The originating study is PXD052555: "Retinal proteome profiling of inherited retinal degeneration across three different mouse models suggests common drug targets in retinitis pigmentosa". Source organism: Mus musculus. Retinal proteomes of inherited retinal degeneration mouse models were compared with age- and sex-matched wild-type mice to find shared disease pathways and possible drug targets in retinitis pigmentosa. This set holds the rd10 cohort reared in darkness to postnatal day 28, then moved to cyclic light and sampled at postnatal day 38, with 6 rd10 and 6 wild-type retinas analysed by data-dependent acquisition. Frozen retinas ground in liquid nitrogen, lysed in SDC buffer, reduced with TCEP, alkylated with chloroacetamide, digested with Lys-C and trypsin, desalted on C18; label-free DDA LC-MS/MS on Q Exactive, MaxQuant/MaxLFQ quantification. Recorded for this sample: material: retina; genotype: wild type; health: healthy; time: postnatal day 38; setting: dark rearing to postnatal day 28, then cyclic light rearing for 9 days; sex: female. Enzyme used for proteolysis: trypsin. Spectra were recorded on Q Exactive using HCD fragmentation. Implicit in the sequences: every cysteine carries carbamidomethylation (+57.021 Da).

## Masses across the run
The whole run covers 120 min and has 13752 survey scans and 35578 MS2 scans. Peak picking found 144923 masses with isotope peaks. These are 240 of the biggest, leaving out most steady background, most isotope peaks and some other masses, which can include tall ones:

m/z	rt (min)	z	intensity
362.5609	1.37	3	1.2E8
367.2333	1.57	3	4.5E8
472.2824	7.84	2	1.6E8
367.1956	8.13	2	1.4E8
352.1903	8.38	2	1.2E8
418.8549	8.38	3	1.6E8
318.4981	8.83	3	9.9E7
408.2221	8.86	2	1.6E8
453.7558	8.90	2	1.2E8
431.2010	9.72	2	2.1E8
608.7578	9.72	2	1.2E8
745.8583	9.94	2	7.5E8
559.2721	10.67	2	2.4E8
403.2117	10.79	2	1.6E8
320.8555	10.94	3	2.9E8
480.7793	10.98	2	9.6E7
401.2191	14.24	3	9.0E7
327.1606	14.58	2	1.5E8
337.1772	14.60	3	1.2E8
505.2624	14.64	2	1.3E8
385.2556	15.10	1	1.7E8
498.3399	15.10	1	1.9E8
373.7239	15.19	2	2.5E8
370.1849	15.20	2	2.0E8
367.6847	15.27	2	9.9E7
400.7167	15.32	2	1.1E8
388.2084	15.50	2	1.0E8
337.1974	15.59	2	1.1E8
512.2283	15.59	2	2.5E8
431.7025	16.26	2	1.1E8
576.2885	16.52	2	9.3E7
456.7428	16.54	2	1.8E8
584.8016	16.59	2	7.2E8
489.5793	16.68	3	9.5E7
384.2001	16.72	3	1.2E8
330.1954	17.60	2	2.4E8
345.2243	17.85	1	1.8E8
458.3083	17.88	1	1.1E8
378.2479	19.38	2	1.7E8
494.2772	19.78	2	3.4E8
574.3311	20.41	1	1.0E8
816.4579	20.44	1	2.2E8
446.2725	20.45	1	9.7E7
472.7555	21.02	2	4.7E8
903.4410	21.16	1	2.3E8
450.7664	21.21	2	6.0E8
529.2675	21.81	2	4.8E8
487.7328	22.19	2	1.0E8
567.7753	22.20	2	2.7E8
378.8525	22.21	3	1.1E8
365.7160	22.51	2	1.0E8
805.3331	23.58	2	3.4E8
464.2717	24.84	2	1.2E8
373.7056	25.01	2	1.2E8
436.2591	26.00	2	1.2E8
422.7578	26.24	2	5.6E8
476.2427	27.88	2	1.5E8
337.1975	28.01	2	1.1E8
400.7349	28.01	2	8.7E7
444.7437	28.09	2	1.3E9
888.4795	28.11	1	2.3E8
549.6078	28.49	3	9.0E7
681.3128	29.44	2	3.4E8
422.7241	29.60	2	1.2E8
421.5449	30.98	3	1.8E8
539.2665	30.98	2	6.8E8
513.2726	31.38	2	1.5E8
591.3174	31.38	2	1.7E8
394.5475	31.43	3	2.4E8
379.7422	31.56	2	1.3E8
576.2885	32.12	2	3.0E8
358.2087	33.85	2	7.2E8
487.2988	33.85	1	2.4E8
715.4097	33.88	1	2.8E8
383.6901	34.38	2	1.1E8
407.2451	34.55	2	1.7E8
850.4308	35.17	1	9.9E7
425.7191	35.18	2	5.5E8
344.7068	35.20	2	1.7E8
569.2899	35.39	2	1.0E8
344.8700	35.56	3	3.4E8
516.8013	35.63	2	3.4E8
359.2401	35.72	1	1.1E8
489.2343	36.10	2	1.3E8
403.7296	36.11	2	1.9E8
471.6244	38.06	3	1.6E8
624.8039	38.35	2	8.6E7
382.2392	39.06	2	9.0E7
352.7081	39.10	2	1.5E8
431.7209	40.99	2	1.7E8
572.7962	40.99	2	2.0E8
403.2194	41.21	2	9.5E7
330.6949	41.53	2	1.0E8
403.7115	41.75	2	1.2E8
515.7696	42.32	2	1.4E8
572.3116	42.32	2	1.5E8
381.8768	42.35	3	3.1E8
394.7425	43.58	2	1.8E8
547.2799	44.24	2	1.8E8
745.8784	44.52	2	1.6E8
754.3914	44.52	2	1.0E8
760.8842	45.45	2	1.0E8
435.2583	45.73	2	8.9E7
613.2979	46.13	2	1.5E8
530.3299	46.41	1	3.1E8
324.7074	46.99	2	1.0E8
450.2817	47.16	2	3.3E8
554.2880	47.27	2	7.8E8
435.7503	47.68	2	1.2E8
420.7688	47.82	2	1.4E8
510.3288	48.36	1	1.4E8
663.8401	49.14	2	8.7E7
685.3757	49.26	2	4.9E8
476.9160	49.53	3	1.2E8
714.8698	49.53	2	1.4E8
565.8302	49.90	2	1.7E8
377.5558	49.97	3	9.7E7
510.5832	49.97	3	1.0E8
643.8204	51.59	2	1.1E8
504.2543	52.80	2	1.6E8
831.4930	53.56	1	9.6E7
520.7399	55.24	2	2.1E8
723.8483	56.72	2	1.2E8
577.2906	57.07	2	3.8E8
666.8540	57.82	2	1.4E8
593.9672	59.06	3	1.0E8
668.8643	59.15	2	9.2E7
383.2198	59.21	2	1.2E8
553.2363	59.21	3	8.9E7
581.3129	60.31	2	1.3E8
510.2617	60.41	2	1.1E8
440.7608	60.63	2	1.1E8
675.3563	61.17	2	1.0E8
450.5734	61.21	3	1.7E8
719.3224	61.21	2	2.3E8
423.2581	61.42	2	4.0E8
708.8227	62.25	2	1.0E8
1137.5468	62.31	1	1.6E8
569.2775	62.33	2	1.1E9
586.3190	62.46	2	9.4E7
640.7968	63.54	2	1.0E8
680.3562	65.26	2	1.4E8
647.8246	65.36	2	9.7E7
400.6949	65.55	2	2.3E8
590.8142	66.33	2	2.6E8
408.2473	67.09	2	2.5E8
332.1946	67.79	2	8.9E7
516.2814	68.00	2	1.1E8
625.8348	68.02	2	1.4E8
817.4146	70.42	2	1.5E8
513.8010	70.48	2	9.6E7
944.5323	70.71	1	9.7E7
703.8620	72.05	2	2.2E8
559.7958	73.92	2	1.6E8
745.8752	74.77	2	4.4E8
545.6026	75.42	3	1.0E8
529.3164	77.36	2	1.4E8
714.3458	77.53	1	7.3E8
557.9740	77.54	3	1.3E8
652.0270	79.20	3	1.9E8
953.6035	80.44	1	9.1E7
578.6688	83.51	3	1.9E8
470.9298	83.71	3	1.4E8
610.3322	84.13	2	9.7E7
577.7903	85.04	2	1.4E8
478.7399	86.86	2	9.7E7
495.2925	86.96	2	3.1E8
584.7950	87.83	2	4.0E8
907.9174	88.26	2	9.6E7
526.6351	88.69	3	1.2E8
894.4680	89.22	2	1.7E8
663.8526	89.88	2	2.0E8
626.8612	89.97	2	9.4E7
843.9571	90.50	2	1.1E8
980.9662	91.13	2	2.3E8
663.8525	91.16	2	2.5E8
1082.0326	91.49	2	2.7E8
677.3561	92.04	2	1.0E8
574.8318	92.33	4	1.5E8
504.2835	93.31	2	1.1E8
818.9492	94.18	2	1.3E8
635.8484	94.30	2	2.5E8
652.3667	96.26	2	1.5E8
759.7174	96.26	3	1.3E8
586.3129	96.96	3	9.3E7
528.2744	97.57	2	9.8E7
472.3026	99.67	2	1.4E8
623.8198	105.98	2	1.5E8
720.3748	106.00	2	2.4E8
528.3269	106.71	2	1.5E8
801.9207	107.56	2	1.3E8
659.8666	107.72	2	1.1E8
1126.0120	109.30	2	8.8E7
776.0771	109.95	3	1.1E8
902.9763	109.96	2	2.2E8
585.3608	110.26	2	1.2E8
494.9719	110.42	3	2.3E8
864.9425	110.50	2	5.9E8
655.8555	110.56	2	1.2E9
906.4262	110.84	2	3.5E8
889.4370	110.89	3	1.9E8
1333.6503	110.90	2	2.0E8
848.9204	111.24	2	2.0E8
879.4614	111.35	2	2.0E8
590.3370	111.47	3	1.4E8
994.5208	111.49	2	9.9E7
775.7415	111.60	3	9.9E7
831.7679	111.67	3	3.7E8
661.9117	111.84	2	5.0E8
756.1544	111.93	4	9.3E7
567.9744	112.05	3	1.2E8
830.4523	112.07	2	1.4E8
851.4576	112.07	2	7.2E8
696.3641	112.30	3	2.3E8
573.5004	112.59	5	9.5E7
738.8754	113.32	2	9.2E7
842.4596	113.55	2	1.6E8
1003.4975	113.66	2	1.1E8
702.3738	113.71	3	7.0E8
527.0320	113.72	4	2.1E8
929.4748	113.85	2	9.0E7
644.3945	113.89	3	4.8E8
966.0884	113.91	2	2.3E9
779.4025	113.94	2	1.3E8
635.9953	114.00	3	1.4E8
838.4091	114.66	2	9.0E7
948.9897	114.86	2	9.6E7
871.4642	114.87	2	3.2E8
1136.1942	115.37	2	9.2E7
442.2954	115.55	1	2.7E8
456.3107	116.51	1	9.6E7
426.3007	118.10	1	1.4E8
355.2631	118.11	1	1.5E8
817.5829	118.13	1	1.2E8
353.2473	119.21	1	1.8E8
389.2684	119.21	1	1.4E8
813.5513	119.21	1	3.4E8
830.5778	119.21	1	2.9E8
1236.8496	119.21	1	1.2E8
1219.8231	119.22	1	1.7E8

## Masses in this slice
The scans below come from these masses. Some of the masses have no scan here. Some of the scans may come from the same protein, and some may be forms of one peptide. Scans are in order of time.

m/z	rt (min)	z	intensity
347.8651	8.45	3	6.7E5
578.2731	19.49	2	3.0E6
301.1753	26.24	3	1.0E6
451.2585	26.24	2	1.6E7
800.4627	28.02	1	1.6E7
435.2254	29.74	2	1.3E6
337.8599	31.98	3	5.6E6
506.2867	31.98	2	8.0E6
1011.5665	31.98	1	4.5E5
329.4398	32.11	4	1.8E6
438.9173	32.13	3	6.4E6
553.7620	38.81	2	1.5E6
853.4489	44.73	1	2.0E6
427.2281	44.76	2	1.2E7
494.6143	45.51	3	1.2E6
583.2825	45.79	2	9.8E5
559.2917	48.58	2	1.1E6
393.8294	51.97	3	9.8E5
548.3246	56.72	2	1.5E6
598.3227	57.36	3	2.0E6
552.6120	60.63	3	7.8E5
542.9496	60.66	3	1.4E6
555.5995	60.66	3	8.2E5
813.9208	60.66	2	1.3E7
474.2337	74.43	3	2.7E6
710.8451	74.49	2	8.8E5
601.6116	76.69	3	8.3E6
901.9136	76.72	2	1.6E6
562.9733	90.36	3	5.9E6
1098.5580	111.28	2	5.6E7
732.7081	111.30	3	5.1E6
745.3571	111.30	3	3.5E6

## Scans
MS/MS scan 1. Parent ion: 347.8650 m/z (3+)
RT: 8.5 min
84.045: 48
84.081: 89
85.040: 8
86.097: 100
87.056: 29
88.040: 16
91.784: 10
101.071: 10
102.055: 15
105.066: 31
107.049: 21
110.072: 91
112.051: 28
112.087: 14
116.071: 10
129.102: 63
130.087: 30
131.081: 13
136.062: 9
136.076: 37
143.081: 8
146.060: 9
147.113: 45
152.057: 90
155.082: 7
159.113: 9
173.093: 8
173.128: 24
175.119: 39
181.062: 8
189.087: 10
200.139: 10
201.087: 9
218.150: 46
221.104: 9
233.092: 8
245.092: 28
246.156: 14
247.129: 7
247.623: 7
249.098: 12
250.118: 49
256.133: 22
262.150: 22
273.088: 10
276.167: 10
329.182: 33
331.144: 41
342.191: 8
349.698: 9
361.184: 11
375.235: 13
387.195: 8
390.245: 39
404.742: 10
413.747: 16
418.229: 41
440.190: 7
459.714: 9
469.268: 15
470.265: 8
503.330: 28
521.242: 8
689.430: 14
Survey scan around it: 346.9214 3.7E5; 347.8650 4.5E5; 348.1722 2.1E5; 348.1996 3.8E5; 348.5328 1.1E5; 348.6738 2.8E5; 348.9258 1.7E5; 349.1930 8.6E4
Likeliest peptide: SQHSVLSRK 0.99
Source protein: Syntaxin-3 (Stx3, Q64704)
Peak annotations:
84.045 immonium Q-NH3
84.081 immonium K-NH3
86.097 immonium L/I
101.071 immonium Q
110.072 immonium H
112.087 immonium R-NH3
129.102 y1-H2O
130.087 y1-NH3
147.113 y1
276.167 y7^3
342.191 parent-NH3^3
361.184 b7-H2O^2
390.245 y3
404.742 y7-H2O^2
413.747 y7^2
440.190 b4
469.268 y8-NH3^2
503.330 y4
521.242 b5-H2O
689.430 y6

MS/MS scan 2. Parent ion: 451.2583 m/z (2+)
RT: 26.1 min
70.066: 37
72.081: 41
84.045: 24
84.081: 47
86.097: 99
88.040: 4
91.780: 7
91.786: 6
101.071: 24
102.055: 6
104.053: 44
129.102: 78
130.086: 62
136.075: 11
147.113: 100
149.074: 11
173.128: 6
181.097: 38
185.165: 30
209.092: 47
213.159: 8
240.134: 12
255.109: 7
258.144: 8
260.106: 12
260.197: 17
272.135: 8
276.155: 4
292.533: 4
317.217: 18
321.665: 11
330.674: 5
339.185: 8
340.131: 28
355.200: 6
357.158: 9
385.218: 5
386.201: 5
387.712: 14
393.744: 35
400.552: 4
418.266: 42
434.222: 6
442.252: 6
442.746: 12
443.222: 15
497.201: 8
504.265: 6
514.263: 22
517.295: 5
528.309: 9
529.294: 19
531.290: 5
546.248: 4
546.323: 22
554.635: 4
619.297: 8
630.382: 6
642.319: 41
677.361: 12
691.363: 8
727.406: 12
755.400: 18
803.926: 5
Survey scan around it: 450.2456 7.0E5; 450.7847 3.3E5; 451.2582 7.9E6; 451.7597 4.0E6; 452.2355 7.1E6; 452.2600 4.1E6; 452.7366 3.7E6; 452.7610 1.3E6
Likeliest peptide: DRLEQLK 0.98
Source protein: Syntaxin-3 (Stx3, Q64704)
Peak annotations:
84.045 immonium E-H2O
84.081 immonium K-NH3
86.097 immonium L/I
88.040 a1
101.071 immonium Q
102.055 immonium E
129.102 y1-H2O
130.086 y1-NH3
147.113 y1
255.109 b2-NH3
260.197 y2
272.135 b2
321.665 b5^2
385.218 b3
393.744 y6^2
442.252 parent-H2O^2
442.746 parent-NH3^2
514.263 b4
517.295 y4
630.382 y5
642.319 b5
727.406 a6
755.400 b6

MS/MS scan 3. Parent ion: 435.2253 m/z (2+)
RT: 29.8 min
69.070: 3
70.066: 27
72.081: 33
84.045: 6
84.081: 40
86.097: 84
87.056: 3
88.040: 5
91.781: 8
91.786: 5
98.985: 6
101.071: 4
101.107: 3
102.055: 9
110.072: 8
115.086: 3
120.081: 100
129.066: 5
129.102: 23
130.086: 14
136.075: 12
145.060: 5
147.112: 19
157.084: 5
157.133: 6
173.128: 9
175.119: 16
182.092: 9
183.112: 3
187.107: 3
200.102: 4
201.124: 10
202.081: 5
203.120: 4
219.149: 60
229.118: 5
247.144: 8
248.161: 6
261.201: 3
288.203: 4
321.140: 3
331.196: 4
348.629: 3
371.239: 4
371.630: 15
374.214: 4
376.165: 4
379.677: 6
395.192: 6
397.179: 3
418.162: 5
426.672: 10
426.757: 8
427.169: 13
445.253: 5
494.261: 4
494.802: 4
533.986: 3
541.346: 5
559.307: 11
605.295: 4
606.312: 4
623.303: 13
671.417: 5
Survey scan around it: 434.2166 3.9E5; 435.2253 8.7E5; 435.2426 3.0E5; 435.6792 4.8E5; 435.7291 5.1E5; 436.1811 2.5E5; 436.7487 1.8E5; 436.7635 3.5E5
Likeliest peptide: FVEVM[Oxidation]TK 0.99
Source protein: Syntaxin-3 (Stx3, Q64704)
Peak annotations:
72.081 immonium V
84.045 immonium E-H2O
84.081 immonium K-NH3
101.107 immonium K
102.055 immonium E
120.081 immonium F
129.102 y1-H2O
130.086 y1-NH3
147.112 y1
219.149 a2
247.144 b2
248.161 y2
331.196 y3-CH4SO
395.192 y3
494.261 y4
559.307 y5-CH4SO
605.295 y5-H2O
623.303 y5

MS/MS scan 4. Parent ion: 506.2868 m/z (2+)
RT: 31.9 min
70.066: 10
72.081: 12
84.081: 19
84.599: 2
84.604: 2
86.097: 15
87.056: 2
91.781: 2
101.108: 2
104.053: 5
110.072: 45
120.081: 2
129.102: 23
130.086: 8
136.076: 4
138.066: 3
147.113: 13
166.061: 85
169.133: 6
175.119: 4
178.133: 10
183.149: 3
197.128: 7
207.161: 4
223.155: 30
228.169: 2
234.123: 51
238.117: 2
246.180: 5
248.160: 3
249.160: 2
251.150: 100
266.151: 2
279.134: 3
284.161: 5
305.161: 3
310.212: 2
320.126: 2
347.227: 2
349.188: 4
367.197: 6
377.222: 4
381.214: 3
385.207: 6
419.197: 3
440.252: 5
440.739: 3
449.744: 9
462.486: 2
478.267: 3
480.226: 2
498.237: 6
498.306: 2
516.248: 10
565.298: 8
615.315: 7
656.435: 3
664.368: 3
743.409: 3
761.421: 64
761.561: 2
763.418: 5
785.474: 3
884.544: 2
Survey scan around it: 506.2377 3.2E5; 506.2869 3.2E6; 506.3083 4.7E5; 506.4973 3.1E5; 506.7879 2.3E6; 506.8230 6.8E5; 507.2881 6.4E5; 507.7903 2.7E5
Likeliest peptide: IHPVSTMVK 0.99
Source protein: L-lactate dehydrogenase B chain (Ldhb, P16125)
Peak annotations:
70.066 immonium P
72.081 immonium V
84.081 immonium K-NH3
86.097 immonium L/I
101.108 immonium K
104.053 immonium M
110.072 immonium H
129.102 y1-H2O
130.086 y1-NH3
147.113 y1
169.133 internal PV-CO
197.128 internal PV
223.155 a2
228.169 y2-H2O
246.180 y2
251.150 b2
266.151 internal PVS-H2O
284.161 internal PVS
320.126 internal STM
377.222 y3
381.214 y7^2
385.207 internal PVST
419.197 internal VSTM
440.739 y8-H2O^2
449.744 y8^2
478.267 y4
516.248 internal PVSTM
565.298 y5
615.315 internal PVSTMV
664.368 y6
743.409 y7-H2O
761.421 y7

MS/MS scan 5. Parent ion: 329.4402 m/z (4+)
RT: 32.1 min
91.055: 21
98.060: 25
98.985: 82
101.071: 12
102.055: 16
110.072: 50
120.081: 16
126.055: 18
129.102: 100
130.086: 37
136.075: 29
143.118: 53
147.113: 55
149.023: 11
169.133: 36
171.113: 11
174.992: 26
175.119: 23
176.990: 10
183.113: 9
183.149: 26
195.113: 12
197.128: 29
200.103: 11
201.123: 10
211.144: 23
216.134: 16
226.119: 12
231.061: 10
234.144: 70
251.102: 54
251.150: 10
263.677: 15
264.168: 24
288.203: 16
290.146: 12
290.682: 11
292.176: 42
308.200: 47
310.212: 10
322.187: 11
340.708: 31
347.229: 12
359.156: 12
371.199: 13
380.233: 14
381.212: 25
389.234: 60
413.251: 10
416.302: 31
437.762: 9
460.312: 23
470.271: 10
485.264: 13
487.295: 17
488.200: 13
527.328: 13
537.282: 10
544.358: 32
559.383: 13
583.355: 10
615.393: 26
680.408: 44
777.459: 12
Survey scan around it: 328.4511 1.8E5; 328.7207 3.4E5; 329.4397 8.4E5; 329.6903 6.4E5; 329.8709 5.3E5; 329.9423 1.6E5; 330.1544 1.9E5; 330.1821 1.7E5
Likeliest peptide: LKDDEVAQLRK 0.99
Source protein: L-lactate dehydrogenase B chain (Ldhb, P16125)
Peak annotations:
101.071 immonium Q
102.055 immonium E
129.102 y1-H2O
130.086 y1-NH3
147.113 y1
264.168 y4-NH3^2
308.200 y5^2
413.251 y7-H2O^2
527.328 y4-NH3
537.282 y9^2
544.358 y4
615.393 y5
Another precursor seems to contribute: IPPPLVHSK, charge 3, m/z 329.87; its peaks: b2 211.144, y2 234.144, y4 470.271, y5 583.355, y6 680.408, y7 777.459

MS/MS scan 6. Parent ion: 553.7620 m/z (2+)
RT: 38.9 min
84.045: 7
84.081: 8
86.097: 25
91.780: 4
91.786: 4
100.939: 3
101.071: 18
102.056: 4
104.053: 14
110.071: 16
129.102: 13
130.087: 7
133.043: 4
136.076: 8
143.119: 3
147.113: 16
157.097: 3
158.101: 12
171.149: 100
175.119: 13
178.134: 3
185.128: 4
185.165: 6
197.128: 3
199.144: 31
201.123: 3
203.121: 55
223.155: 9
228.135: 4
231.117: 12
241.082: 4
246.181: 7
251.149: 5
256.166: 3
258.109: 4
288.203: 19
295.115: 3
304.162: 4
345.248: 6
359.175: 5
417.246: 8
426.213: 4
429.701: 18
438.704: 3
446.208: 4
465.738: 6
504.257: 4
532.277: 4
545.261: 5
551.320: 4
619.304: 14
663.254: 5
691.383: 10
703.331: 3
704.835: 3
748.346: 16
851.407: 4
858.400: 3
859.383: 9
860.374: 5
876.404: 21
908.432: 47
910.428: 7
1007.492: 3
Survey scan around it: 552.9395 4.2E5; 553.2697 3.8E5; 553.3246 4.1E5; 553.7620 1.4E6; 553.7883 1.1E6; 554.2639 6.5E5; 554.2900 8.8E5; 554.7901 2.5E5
Likeliest peptide: MVQESDLER 0.99
Source protein: Alpha-1,3/1,6-mannosyltransferase ALG2 (Alg2, Q9DBE8)
Peak annotations:
84.045 immonium E-H2O
86.097 immonium L/I
101.071 immonium Q
102.056 immonium E
104.053 immonium M
175.119 y1
203.121 a2
231.117 b2
304.162 y2
359.175 b3
417.246 y3
429.701 y7-H2O^2
438.704 y7^2
532.277 y4
619.304 y5
748.346 y6
858.400 y7-H2O
859.383 y7-NH3
876.404 y7
Another precursor seems to contribute: VVGCSCVVVK, charge 2, m/z 553.79; its peaks: y1 147.113, b2 199.144, y2 246.181, b3 256.166, y3 345.248, y6 691.383, y7 851.407, y8 908.432

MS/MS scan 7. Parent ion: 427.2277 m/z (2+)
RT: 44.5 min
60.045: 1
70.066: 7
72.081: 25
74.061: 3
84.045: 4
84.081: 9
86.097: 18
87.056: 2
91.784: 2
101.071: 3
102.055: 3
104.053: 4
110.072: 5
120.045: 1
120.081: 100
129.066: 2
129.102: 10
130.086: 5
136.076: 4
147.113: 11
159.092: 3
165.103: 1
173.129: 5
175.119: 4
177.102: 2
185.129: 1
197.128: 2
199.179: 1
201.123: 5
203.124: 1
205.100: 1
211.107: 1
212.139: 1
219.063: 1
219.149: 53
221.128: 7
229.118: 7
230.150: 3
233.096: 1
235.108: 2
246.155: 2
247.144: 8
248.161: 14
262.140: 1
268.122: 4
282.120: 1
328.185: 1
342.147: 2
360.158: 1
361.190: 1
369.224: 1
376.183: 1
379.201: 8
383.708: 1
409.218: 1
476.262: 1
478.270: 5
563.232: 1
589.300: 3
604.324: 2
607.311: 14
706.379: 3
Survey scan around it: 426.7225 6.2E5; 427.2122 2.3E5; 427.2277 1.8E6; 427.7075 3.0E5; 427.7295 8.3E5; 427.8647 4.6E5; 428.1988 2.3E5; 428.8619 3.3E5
Against scan 3, the neutral mass is about 16.00 Da lighter. Shared peaks include that scan's b2, y1 and y2. Shifted by that mass: that scan's y3 to 379.201, y4 to 478.270, y5 to 607.311.
Likeliest peptide: FVEVMTK 0.99
Source protein: Syntaxin-3 (Stx3, Q64704)
Peak annotations:
72.081 immonium V
74.061 immonium T
84.045 immonium E-H2O
84.081 immonium K-NH3
102.055 immonium E
104.053 immonium M
120.081 immonium F
129.102 y1-H2O
130.086 y1-NH3
147.113 y1
201.123 internal VE-CO
205.100 internal MT-CO
211.107 internal VE-H2O
219.149 a2
229.118 internal VE
230.150 y2-H2O
233.096 internal MT
247.144 b2
248.161 y2
328.185 internal VEV
342.147 internal EVM-H2O
360.158 internal EVM
361.190 y3-H2O
376.183 b3
379.201 y3
478.270 y4
589.300 y5-H2O
607.311 y5
706.379 y6

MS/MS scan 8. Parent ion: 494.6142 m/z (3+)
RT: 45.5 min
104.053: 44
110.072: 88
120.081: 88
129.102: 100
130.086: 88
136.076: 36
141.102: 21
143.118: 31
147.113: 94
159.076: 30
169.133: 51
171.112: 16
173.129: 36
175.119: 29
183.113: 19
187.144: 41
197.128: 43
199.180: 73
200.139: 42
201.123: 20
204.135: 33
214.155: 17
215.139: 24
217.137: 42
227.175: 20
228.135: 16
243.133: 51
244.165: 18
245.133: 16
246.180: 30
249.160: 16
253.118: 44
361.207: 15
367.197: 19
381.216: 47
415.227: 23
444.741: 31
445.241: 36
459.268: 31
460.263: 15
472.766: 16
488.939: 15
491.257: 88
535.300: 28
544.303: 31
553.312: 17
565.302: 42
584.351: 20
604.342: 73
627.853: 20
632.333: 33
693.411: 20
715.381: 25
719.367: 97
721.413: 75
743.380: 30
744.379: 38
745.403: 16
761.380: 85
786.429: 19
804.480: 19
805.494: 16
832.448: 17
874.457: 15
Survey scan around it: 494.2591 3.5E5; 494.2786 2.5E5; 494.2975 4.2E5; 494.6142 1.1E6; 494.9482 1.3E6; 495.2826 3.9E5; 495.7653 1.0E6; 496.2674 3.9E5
Relative to scan 4, the neutral mass is about 470.26 Da heavier. The peaks in common include scan 4's y1, y2, y5 and y7^2. Shifted by that mass: scan 4's b2 to 721.413 (b6 here).
Likeliest peptide: NLSRIHPVSTMVK 0.99
Source protein: L-lactate dehydrogenase B chain (Ldhb, P16125)
Peak annotations:
104.053 immonium M
110.072 immonium H
129.102 y1-H2O
130.086 y1-NH3
147.113 y1
200.139 a2
228.135 b2
246.180 y2
361.207 b6^2
381.216 y7^2
459.268 b8^2
460.263 y4-H2O
488.939 parent-NH3^3
544.303 b10-H2O^2
553.312 b10^2
565.302 y5
584.351 b5
627.853 y11^2
693.411 a6
721.413 b6

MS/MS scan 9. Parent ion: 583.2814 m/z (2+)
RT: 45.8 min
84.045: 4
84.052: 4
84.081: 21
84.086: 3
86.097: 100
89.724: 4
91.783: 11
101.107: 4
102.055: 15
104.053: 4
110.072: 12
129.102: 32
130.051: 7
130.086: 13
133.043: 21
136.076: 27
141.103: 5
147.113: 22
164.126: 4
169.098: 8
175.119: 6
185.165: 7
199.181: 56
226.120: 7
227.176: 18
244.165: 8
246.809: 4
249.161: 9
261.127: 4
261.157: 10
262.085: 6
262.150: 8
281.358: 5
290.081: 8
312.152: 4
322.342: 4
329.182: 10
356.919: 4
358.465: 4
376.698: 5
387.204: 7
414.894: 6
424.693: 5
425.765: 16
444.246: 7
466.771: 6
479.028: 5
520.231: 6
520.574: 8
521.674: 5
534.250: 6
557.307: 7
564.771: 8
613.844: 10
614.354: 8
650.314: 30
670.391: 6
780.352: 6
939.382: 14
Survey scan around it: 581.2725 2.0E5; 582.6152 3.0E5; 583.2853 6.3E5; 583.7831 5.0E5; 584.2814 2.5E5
Likeliest peptide: LLCEPYENK 0.98
Source protein: Prominin-1 (Prom1, O54990)
Peak annotations:
84.045 immonium E-H2O
84.081 immonium K-NH3
86.097 immonium L/I
101.107 immonium K
102.055 immonium E
129.102 y1-H2O
130.086 y1-NH3
133.043 immonium C(cam)
136.076 immonium Y
147.113 y1
199.181 a2
227.176 b2
261.157 y2
262.085 internal CE-CO
290.081 internal CE
387.204 b3
650.314 y5
939.382 y7

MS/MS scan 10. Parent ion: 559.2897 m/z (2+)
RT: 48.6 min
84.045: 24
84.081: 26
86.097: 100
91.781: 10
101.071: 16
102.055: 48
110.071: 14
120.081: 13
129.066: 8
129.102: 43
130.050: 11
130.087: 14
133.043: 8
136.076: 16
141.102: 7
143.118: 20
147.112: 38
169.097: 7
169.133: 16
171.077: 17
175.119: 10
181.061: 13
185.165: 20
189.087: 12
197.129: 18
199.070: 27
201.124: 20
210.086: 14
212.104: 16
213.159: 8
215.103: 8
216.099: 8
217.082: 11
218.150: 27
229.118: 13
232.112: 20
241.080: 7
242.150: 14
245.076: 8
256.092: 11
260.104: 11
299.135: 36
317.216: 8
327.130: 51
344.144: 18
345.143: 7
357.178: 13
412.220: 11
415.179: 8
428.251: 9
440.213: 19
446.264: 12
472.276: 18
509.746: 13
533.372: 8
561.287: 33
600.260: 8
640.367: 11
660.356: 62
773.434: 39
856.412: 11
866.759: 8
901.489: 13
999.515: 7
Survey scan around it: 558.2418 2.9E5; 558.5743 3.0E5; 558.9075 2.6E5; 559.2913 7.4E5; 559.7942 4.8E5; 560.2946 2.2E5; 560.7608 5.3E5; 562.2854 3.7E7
Likeliest peptide: ESGALVDEVAK 0.99
Source protein: Methionine aminopeptidase 2 (Metap2, O08663)
Peak annotations:
84.045 immonium E-H2O
84.081 immonium K-NH3
86.097 immonium L/I
101.071 internal GA-CO
102.055 a1
129.066 internal GA
129.102 y1-H2O
130.087 y1-NH3
147.112 y1
185.165 internal LV-CO
189.087 a2
199.070 b2-H2O
201.124 y2-NH3
213.159 internal LV
215.103 internal VD
216.099 internal SGA
217.082 b2
218.150 y2
229.118 internal EV
242.150 internal GAL
245.076 internal DE
256.092 b3-H2O
317.216 y3
327.130 b4-H2O
344.144 internal VDE
345.143 b4
415.179 internal DEVA
428.251 y4-H2O
440.213 b5-H2O
446.264 y4
561.287 y5
660.356 y6
773.434 y7
901.489 y9

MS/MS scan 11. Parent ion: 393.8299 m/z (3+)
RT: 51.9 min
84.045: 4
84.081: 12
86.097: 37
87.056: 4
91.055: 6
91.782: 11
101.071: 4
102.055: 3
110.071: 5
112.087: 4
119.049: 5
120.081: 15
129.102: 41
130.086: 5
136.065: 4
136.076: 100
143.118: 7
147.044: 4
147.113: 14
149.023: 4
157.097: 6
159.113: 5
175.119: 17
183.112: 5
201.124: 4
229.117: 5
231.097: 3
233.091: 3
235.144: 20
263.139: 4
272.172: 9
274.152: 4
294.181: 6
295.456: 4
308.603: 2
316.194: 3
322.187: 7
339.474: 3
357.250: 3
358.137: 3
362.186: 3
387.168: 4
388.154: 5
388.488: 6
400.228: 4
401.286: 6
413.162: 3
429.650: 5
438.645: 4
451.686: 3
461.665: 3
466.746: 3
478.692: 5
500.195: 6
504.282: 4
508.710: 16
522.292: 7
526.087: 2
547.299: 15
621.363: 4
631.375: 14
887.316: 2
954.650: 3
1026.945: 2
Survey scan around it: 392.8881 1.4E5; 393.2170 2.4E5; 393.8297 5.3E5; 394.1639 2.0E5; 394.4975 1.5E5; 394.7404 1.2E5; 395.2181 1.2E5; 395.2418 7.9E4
Likeliest peptide: YNEAQVDFR, carrying a calcium ion in place of two protons (+37.947 Da) at an undetermined site 0.35 / anything else 0.65
Source protein: Syntaxin-3 (Stx3, Q64704), if the peptide is right
Peak annotations:
84.045 immonium E-H2O
87.056 immonium N
101.071 immonium Q
102.055 immonium E
112.087 immonium R-NH3
120.081 immonium F
136.076 immonium Y
175.119 y1
322.187 y2
339.474 y8^3
387.168 y6^2
388.154 parent-NH3^3
388.488 parent-NH3^3 13C
451.686 y7^2
500.195 y8-NH3^2
508.710 y8^2

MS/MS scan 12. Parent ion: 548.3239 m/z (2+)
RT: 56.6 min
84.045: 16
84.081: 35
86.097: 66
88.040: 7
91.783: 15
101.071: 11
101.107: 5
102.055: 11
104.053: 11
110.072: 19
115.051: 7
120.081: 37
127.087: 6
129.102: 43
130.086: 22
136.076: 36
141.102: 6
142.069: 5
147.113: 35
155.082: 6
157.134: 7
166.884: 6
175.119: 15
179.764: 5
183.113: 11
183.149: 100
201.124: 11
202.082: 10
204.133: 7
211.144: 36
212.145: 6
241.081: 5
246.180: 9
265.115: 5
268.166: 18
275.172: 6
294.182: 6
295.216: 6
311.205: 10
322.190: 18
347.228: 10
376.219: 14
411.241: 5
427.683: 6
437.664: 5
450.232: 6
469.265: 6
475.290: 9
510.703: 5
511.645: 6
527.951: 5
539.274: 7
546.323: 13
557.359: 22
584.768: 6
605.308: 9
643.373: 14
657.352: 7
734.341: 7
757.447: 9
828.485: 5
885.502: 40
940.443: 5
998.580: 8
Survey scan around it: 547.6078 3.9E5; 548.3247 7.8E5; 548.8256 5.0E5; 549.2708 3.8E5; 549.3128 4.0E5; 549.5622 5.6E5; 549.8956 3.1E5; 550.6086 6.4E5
Likeliest peptide: PLGAAEPITVK 0.99
Source protein: ELAV-like protein 3 (Elavl3, Q60900)
Peak annotations:
84.045 immonium E-H2O
84.081 immonium K-NH3
86.097 immonium L/I
101.107 immonium K
102.055 immonium E
129.102 y1-H2O
130.086 y1-NH3
147.113 y1
183.113 internal TV-H2O
183.149 a2
201.124 internal TV
211.144 b2
212.145 b2 13C
246.180 y2
268.166 b3
347.228 y3
539.274 b6
557.359 y5
757.447 y7
828.485 y8
885.502 y9
998.580 y10

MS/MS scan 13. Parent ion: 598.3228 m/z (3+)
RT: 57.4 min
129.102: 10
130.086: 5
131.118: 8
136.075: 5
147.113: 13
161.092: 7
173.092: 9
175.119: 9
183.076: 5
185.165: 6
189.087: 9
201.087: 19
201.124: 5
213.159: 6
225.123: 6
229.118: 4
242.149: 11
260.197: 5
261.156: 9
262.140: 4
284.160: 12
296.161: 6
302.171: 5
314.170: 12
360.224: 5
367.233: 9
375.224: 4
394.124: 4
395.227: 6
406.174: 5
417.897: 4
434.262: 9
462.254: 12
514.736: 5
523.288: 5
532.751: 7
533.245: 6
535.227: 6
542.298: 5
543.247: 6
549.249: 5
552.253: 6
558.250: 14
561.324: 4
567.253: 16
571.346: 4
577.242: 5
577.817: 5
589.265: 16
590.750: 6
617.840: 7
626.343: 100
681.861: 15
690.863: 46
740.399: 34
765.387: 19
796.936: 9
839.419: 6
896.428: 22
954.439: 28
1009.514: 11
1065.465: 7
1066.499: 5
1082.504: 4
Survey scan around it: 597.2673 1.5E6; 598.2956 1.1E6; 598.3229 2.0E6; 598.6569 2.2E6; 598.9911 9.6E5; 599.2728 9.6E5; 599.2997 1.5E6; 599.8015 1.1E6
Likeliest peptide: EALVEPASESPRPALAR 0.99
Source protein: Na(+)/H(+) exchange regulatory cofactor NHE-RF1 (Nherf1, P70441)
Peak annotations:
173.092 a2
175.119 y1
183.076 b2-H2O
185.165 internal LV-CO
201.087 b2
201.124 internal VE-CO
213.159 internal LV
229.118 internal VE
296.161 b3-H2O
314.170 b3
395.227 b4-H2O
434.262 y8^2
542.298 y10^2
577.817 y11^2
626.343 y12^2
681.861 y13-H2O^2
690.863 y13^2
740.399 y14^2
796.936 y15^2

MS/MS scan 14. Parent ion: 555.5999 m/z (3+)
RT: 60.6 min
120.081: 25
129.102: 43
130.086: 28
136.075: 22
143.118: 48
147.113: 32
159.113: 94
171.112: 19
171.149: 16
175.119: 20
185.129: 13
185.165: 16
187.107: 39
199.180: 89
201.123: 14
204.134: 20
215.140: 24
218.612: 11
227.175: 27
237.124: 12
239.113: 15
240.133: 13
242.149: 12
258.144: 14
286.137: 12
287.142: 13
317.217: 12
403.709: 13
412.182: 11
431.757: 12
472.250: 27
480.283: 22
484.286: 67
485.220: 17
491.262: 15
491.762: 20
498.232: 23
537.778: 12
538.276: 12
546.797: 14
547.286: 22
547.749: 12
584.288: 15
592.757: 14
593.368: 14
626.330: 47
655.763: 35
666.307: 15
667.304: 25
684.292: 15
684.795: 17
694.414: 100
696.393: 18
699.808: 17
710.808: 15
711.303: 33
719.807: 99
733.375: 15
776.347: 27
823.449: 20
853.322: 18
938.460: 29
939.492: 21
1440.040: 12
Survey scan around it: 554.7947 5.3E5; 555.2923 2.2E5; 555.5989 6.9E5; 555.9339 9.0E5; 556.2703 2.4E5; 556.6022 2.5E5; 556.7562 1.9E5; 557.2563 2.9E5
Likeliest peptide: LIASVADDEAAVPNNK, carrying a potassium ion in place of a proton (+37.956 Da) at an undetermined site 0.40 / THM[Oxidation]VVSNTLEDFQK 0.10 / anything else 0.50
Source protein: L-lactate dehydrogenase B chain (Ldhb, P16125), if the peptide is right
Peak annotations (best match):
129.102 y1-H2O
130.086 y1-NH3
147.113 y1
199.180 a2
227.175 b2
240.133 internal ASV-H2O
242.149 internal AAV
258.144 internal ASV
472.250 y4
684.292 y13^2
684.795 y13^2 13C
710.808 y14-H2O^2
711.303 y14-NH3^2
719.807 y14^2
776.347 y15^2

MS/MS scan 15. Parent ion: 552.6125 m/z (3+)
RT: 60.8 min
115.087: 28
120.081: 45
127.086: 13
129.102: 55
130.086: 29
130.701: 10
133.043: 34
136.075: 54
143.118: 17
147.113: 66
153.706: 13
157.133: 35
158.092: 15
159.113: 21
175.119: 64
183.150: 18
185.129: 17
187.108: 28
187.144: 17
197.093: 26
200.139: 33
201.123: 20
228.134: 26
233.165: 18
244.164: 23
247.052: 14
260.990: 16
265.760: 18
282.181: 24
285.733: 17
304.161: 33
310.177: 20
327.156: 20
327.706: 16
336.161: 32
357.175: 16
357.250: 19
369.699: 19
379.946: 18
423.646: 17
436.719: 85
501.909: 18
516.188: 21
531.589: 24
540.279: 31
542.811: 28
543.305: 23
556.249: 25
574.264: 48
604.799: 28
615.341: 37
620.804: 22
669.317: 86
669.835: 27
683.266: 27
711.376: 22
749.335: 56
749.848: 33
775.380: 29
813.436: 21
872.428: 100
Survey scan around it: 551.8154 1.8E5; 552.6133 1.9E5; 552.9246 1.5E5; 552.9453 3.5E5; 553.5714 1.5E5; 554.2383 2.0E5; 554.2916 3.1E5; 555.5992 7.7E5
Likeliest peptide: TAHYTPLPCGSNPLK 0.99
Source protein: H/ACA ribonucleoprotein complex subunit DKC1 (Dkc1, Q9ESX5)
Peak annotations:
129.102 y1-H2O
130.086 y1-NH3
133.043 immonium C(cam)
136.075 immonium Y
147.113 y1
327.156 b6-H2O^2
336.161 b6^2
357.250 y3
436.719 y8^2
516.188 internal PCGSN
556.249 b5-H2O
574.264 b5
615.341 y6
775.380 y7
872.428 y8

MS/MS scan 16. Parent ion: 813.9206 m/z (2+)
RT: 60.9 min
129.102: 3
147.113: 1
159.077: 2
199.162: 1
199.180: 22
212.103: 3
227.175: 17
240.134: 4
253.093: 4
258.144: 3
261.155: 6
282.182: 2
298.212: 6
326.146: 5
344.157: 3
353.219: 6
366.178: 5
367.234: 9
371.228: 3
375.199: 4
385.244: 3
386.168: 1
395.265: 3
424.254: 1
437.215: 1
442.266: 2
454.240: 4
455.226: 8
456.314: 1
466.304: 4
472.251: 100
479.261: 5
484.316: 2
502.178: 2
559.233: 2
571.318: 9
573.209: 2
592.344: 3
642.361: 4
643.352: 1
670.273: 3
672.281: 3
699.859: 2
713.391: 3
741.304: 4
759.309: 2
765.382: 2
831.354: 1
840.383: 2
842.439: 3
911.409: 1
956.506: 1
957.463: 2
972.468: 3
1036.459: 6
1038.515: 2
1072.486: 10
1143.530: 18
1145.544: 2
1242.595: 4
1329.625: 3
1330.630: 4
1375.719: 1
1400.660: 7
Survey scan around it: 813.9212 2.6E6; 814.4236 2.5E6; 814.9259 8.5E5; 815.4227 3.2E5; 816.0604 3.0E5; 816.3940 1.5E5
Likeliest peptide: LIASVADDEAAVPNNK 0.99
Source protein: L-lactate dehydrogenase B chain (Ldhb, P16125)
Peak annotations:
129.102 y1-H2O
147.113 y1
159.077 internal AS
199.180 a2
212.103 internal PN
227.175 b2
240.134 internal ASV-H2O
258.144 internal ASV
261.155 y2
298.212 b3
326.146 internal PNN
367.234 b4-H2O
371.228 internal IASV
375.199 y3
385.244 b4
454.240 y4-H2O
455.226 y4-NH3
466.304 b5-H2O
472.251 y4
484.316 b5
571.318 y5
642.361 y6
713.391 y7
842.439 y8
957.463 y9
1038.515 b11-H2O
1072.486 y10
1143.530 y11
1242.595 y12
1329.625 y13
1330.630 y13 13C
1400.660 y14

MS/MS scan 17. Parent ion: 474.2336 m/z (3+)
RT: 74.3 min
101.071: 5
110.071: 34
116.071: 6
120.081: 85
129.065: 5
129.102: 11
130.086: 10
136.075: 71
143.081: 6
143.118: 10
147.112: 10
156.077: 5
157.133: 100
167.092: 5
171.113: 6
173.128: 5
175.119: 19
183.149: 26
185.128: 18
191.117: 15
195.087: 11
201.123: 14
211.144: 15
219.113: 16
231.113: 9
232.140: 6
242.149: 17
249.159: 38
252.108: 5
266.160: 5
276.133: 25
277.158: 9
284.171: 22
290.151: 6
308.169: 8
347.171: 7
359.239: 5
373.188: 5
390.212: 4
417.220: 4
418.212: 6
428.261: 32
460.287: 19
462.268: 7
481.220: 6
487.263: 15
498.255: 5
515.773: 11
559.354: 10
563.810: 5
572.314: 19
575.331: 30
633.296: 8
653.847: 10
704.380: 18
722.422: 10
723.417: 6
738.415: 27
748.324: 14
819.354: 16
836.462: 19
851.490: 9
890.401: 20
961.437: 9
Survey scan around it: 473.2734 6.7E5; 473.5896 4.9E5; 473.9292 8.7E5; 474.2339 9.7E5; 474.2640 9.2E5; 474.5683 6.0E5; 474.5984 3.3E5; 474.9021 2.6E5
Likeliest peptide: AIGAFAAADSFDHK 0.99
Source protein: Parvalbumin alpha (Pvalb, P32848)
Peak annotations:
110.071 immonium H
120.081 immonium F
129.102 y1-H2O
130.086 y1-NH3
147.112 y1
157.133 a2
185.128 b2
242.149 b3
266.160 y2-H2O
276.133 internal GAF
284.171 y2
290.151 internal AFA
347.171 internal GAFA
481.220 y9^2
633.296 y5
748.324 y6
819.354 y7
890.401 y8
961.437 y9
Another precursor seems to contribute: LYLGHNYVTAIR, charge 3, m/z 473.93; its peaks: y1 175.119, y3 359.239, y4 460.287, y5 559.354, y6 722.422, y7 836.462

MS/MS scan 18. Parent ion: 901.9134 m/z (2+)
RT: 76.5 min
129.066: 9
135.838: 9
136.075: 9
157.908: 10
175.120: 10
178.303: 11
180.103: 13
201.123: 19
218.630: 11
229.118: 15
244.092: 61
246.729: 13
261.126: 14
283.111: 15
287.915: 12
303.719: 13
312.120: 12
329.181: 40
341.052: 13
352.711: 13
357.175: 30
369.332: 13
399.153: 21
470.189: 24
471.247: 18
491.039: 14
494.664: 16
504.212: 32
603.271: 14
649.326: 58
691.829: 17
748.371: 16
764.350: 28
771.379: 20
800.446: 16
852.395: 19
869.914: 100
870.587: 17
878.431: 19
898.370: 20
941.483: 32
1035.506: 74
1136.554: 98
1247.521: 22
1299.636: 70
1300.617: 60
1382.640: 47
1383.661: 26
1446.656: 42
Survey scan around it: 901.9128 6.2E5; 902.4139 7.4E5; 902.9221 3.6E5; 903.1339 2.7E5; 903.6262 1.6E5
Likeliest peptide: GADIM[Oxidation]YTGTLDCWRK 0.99
Source protein: ADP/ATP translocase 1 (Slc25a4, P48962)
Peak annotations:
129.066 b2
136.075 immonium Y
201.123 internal DI-CO
229.118 internal DI
244.092 b3
261.126 internal IM[Oxidation]
329.181 a4
357.175 b4
504.212 b5
649.326 y4
764.350 y5
869.914 parent-CH4SO^2
1035.506 y8
1136.554 y9
1299.636 y10
1446.656 y11

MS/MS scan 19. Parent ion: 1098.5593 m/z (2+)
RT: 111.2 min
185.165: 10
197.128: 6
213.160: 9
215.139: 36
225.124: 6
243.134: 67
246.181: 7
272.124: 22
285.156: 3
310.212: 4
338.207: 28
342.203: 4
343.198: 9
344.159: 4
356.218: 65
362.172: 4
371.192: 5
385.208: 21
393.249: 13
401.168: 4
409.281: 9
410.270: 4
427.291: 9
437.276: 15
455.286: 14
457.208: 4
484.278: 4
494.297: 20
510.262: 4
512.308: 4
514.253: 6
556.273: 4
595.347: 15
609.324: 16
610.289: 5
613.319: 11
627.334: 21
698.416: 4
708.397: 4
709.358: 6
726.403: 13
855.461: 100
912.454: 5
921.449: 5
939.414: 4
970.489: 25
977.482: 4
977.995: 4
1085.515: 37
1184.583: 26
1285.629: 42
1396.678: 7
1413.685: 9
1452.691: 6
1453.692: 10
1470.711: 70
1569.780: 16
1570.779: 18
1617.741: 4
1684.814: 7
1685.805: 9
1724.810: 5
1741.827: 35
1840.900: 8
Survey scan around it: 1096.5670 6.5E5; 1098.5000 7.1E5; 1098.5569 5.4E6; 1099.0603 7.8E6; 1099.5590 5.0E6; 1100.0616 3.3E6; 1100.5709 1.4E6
Likeliest peptide: EILVGDVGQTVDDPYTTFVK 0.99
Source protein: Cofilin-1 (Cfl1, P18760)
Peak annotations:
185.165 internal LV-CO
213.160 internal LV
215.139 a2
225.124 b2-H2O
243.134 b2
246.181 y2
272.124 internal VGD
285.156 internal VGQ
338.207 b3-H2O
344.159 internal PYT-H2O
356.218 b3
362.172 internal PYT
371.192 internal VGDV
385.208 internal LVGD
393.249 y3
427.291 a4
437.276 b4-H2O
455.286 b4
494.297 y4
512.308 b5
595.347 y5
609.324 b6-H2O
610.289 internal PYTTF
627.334 b6
708.397 b7-H2O
709.358 internal PYTTFV
726.403 b7
855.461 y7
970.489 y8
1085.515 y9
1184.583 y10
1285.629 y11
1413.685 y12
1452.691 y13-H2O
1453.692 y13-NH3
1470.711 y13
1569.780 y14
1570.779 y14 13C
1684.814 y15
1685.805 b16-NH3
1724.810 y16-NH3
1741.827 y16
1840.900 y17

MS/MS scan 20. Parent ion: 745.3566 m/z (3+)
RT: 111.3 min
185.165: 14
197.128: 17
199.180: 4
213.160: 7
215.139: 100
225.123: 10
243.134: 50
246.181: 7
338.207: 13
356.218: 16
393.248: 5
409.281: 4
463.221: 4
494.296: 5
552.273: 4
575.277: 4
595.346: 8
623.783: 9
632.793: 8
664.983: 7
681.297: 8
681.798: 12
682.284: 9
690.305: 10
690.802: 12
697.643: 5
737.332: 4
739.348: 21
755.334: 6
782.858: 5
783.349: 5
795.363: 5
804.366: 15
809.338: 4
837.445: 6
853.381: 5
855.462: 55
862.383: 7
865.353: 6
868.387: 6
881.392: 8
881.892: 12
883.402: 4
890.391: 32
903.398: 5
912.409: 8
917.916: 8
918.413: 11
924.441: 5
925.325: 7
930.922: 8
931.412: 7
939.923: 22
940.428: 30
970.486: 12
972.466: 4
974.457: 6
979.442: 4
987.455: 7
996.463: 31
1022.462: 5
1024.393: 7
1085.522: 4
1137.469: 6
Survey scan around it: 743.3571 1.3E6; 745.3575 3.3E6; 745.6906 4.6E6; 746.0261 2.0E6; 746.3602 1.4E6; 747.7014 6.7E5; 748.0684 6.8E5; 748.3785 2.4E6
Against scan 19, this peptide measures about 37.94 Da heavier. The peaks in common include that scan's b3, y2, y3, y4, y5, y7, y8 and y9.
Likeliest peptide: EILVGDVGQTVDDPYTTFVK and a calcium ion in place of two protons (+37.947 Da), position not fixed by the fragments 0.90
Source protein: Cofilin-1 (Cfl1, P18760)
Peak annotations:
185.165 internal LV-CO
197.128 y3^2
213.160 internal LV
215.139 a2
225.123 b2-H2O
243.134 b2
246.181 y2
338.207 b3-H2O
356.218 b3
393.248 y3
463.221 internal PYTT
494.296 y4
595.346 y5
739.348 parent-H2O^3
837.445 y7-H2O
855.462 y7
881.392 y16-H2O^2
881.892 y16-H2O^2 13C
890.391 y16^2
930.922 y17-H2O^2
931.412 b9-H2O
939.923 y17^2
940.428 y17^2 13C
970.486 y8
987.455 y18-H2O^2
996.463 y18^2
1085.522 y9

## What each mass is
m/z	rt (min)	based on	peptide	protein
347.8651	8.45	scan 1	SQHSVLSRK	Stx3
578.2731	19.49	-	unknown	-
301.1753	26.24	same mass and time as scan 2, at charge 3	DRLEQLK	Stx3
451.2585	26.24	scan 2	DRLEQLK	Stx3
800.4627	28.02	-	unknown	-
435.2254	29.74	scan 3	FVEVM[Oxidation]TK	Stx3
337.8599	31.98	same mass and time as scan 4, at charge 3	IHPVSTMVK	Ldhb
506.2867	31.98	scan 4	IHPVSTMVK	Ldhb
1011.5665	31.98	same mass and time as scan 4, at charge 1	IHPVSTMVK	Ldhb
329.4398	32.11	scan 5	LKDDEVAQLRK	Ldhb
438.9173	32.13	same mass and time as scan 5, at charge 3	LKDDEVAQLRK	Ldhb
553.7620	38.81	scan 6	MVQESDLER	Alg2
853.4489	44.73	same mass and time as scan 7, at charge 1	FVEVMTK	Stx3
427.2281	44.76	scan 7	FVEVMTK	Stx3
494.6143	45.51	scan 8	NLSRIHPVSTMVK	Ldhb
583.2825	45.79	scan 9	LLCEPYENK	Prom1
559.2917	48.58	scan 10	ESGALVDEVAK	Metap2
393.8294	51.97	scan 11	YNEAQVDFR + a calcium ion in place of two protons (+37.947 Da) (site open) (only a guess)	Stx3, if the peptide is right
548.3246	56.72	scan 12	PLGAAEPITVK	Elavl3
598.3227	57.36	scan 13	EALVEPASESPRPALAR	Nherf1
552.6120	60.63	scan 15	TAHYTPLPCGSNPLK	Dkc1
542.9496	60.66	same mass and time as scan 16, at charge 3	LIASVADDEAAVPNNK	Ldhb
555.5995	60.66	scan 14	LIASVADDEAAVPNNK + a potassium ion in place of a proton (+37.956 Da) (site open) (only a guess)	Ldhb, if the peptide is right
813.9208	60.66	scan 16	LIASVADDEAAVPNNK	Ldhb
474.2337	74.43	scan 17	AIGAFAAADSFDHK	Pvalb
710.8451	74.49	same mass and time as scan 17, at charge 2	AIGAFAAADSFDHK	Pvalb
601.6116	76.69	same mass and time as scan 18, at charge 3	GADIM[Oxidation]YTGTLDCWRK	Slc25a4
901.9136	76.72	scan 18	GADIM[Oxidation]YTGTLDCWRK	Slc25a4
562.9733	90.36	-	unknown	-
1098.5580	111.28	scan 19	EILVGDVGQTVDDPYTTFVK	Cfl1
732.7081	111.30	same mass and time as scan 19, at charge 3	EILVGDVGQTVDDPYTTFVK	Cfl1
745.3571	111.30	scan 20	EILVGDVGQTVDDPYTTFVK plus a calcium ion in place of two protons (+37.947 Da), site not determined	Cfl1

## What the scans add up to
- Scans 1, 2, 3 and 7: 3 peptides of Syntaxin-3 (Stx3, Q64704). These scans cover residues 3-9 and 118-133 of its 289 residues. Scan 11 may belong here too.
- Scans 4, 5, 8 and 16: 4 peptides of L-lactate dehydrogenase B chain (Ldhb, P16125). These scans cover residues 8-23, 267-279 and 309-319 of its 334 residues. Scan 14 may belong here too.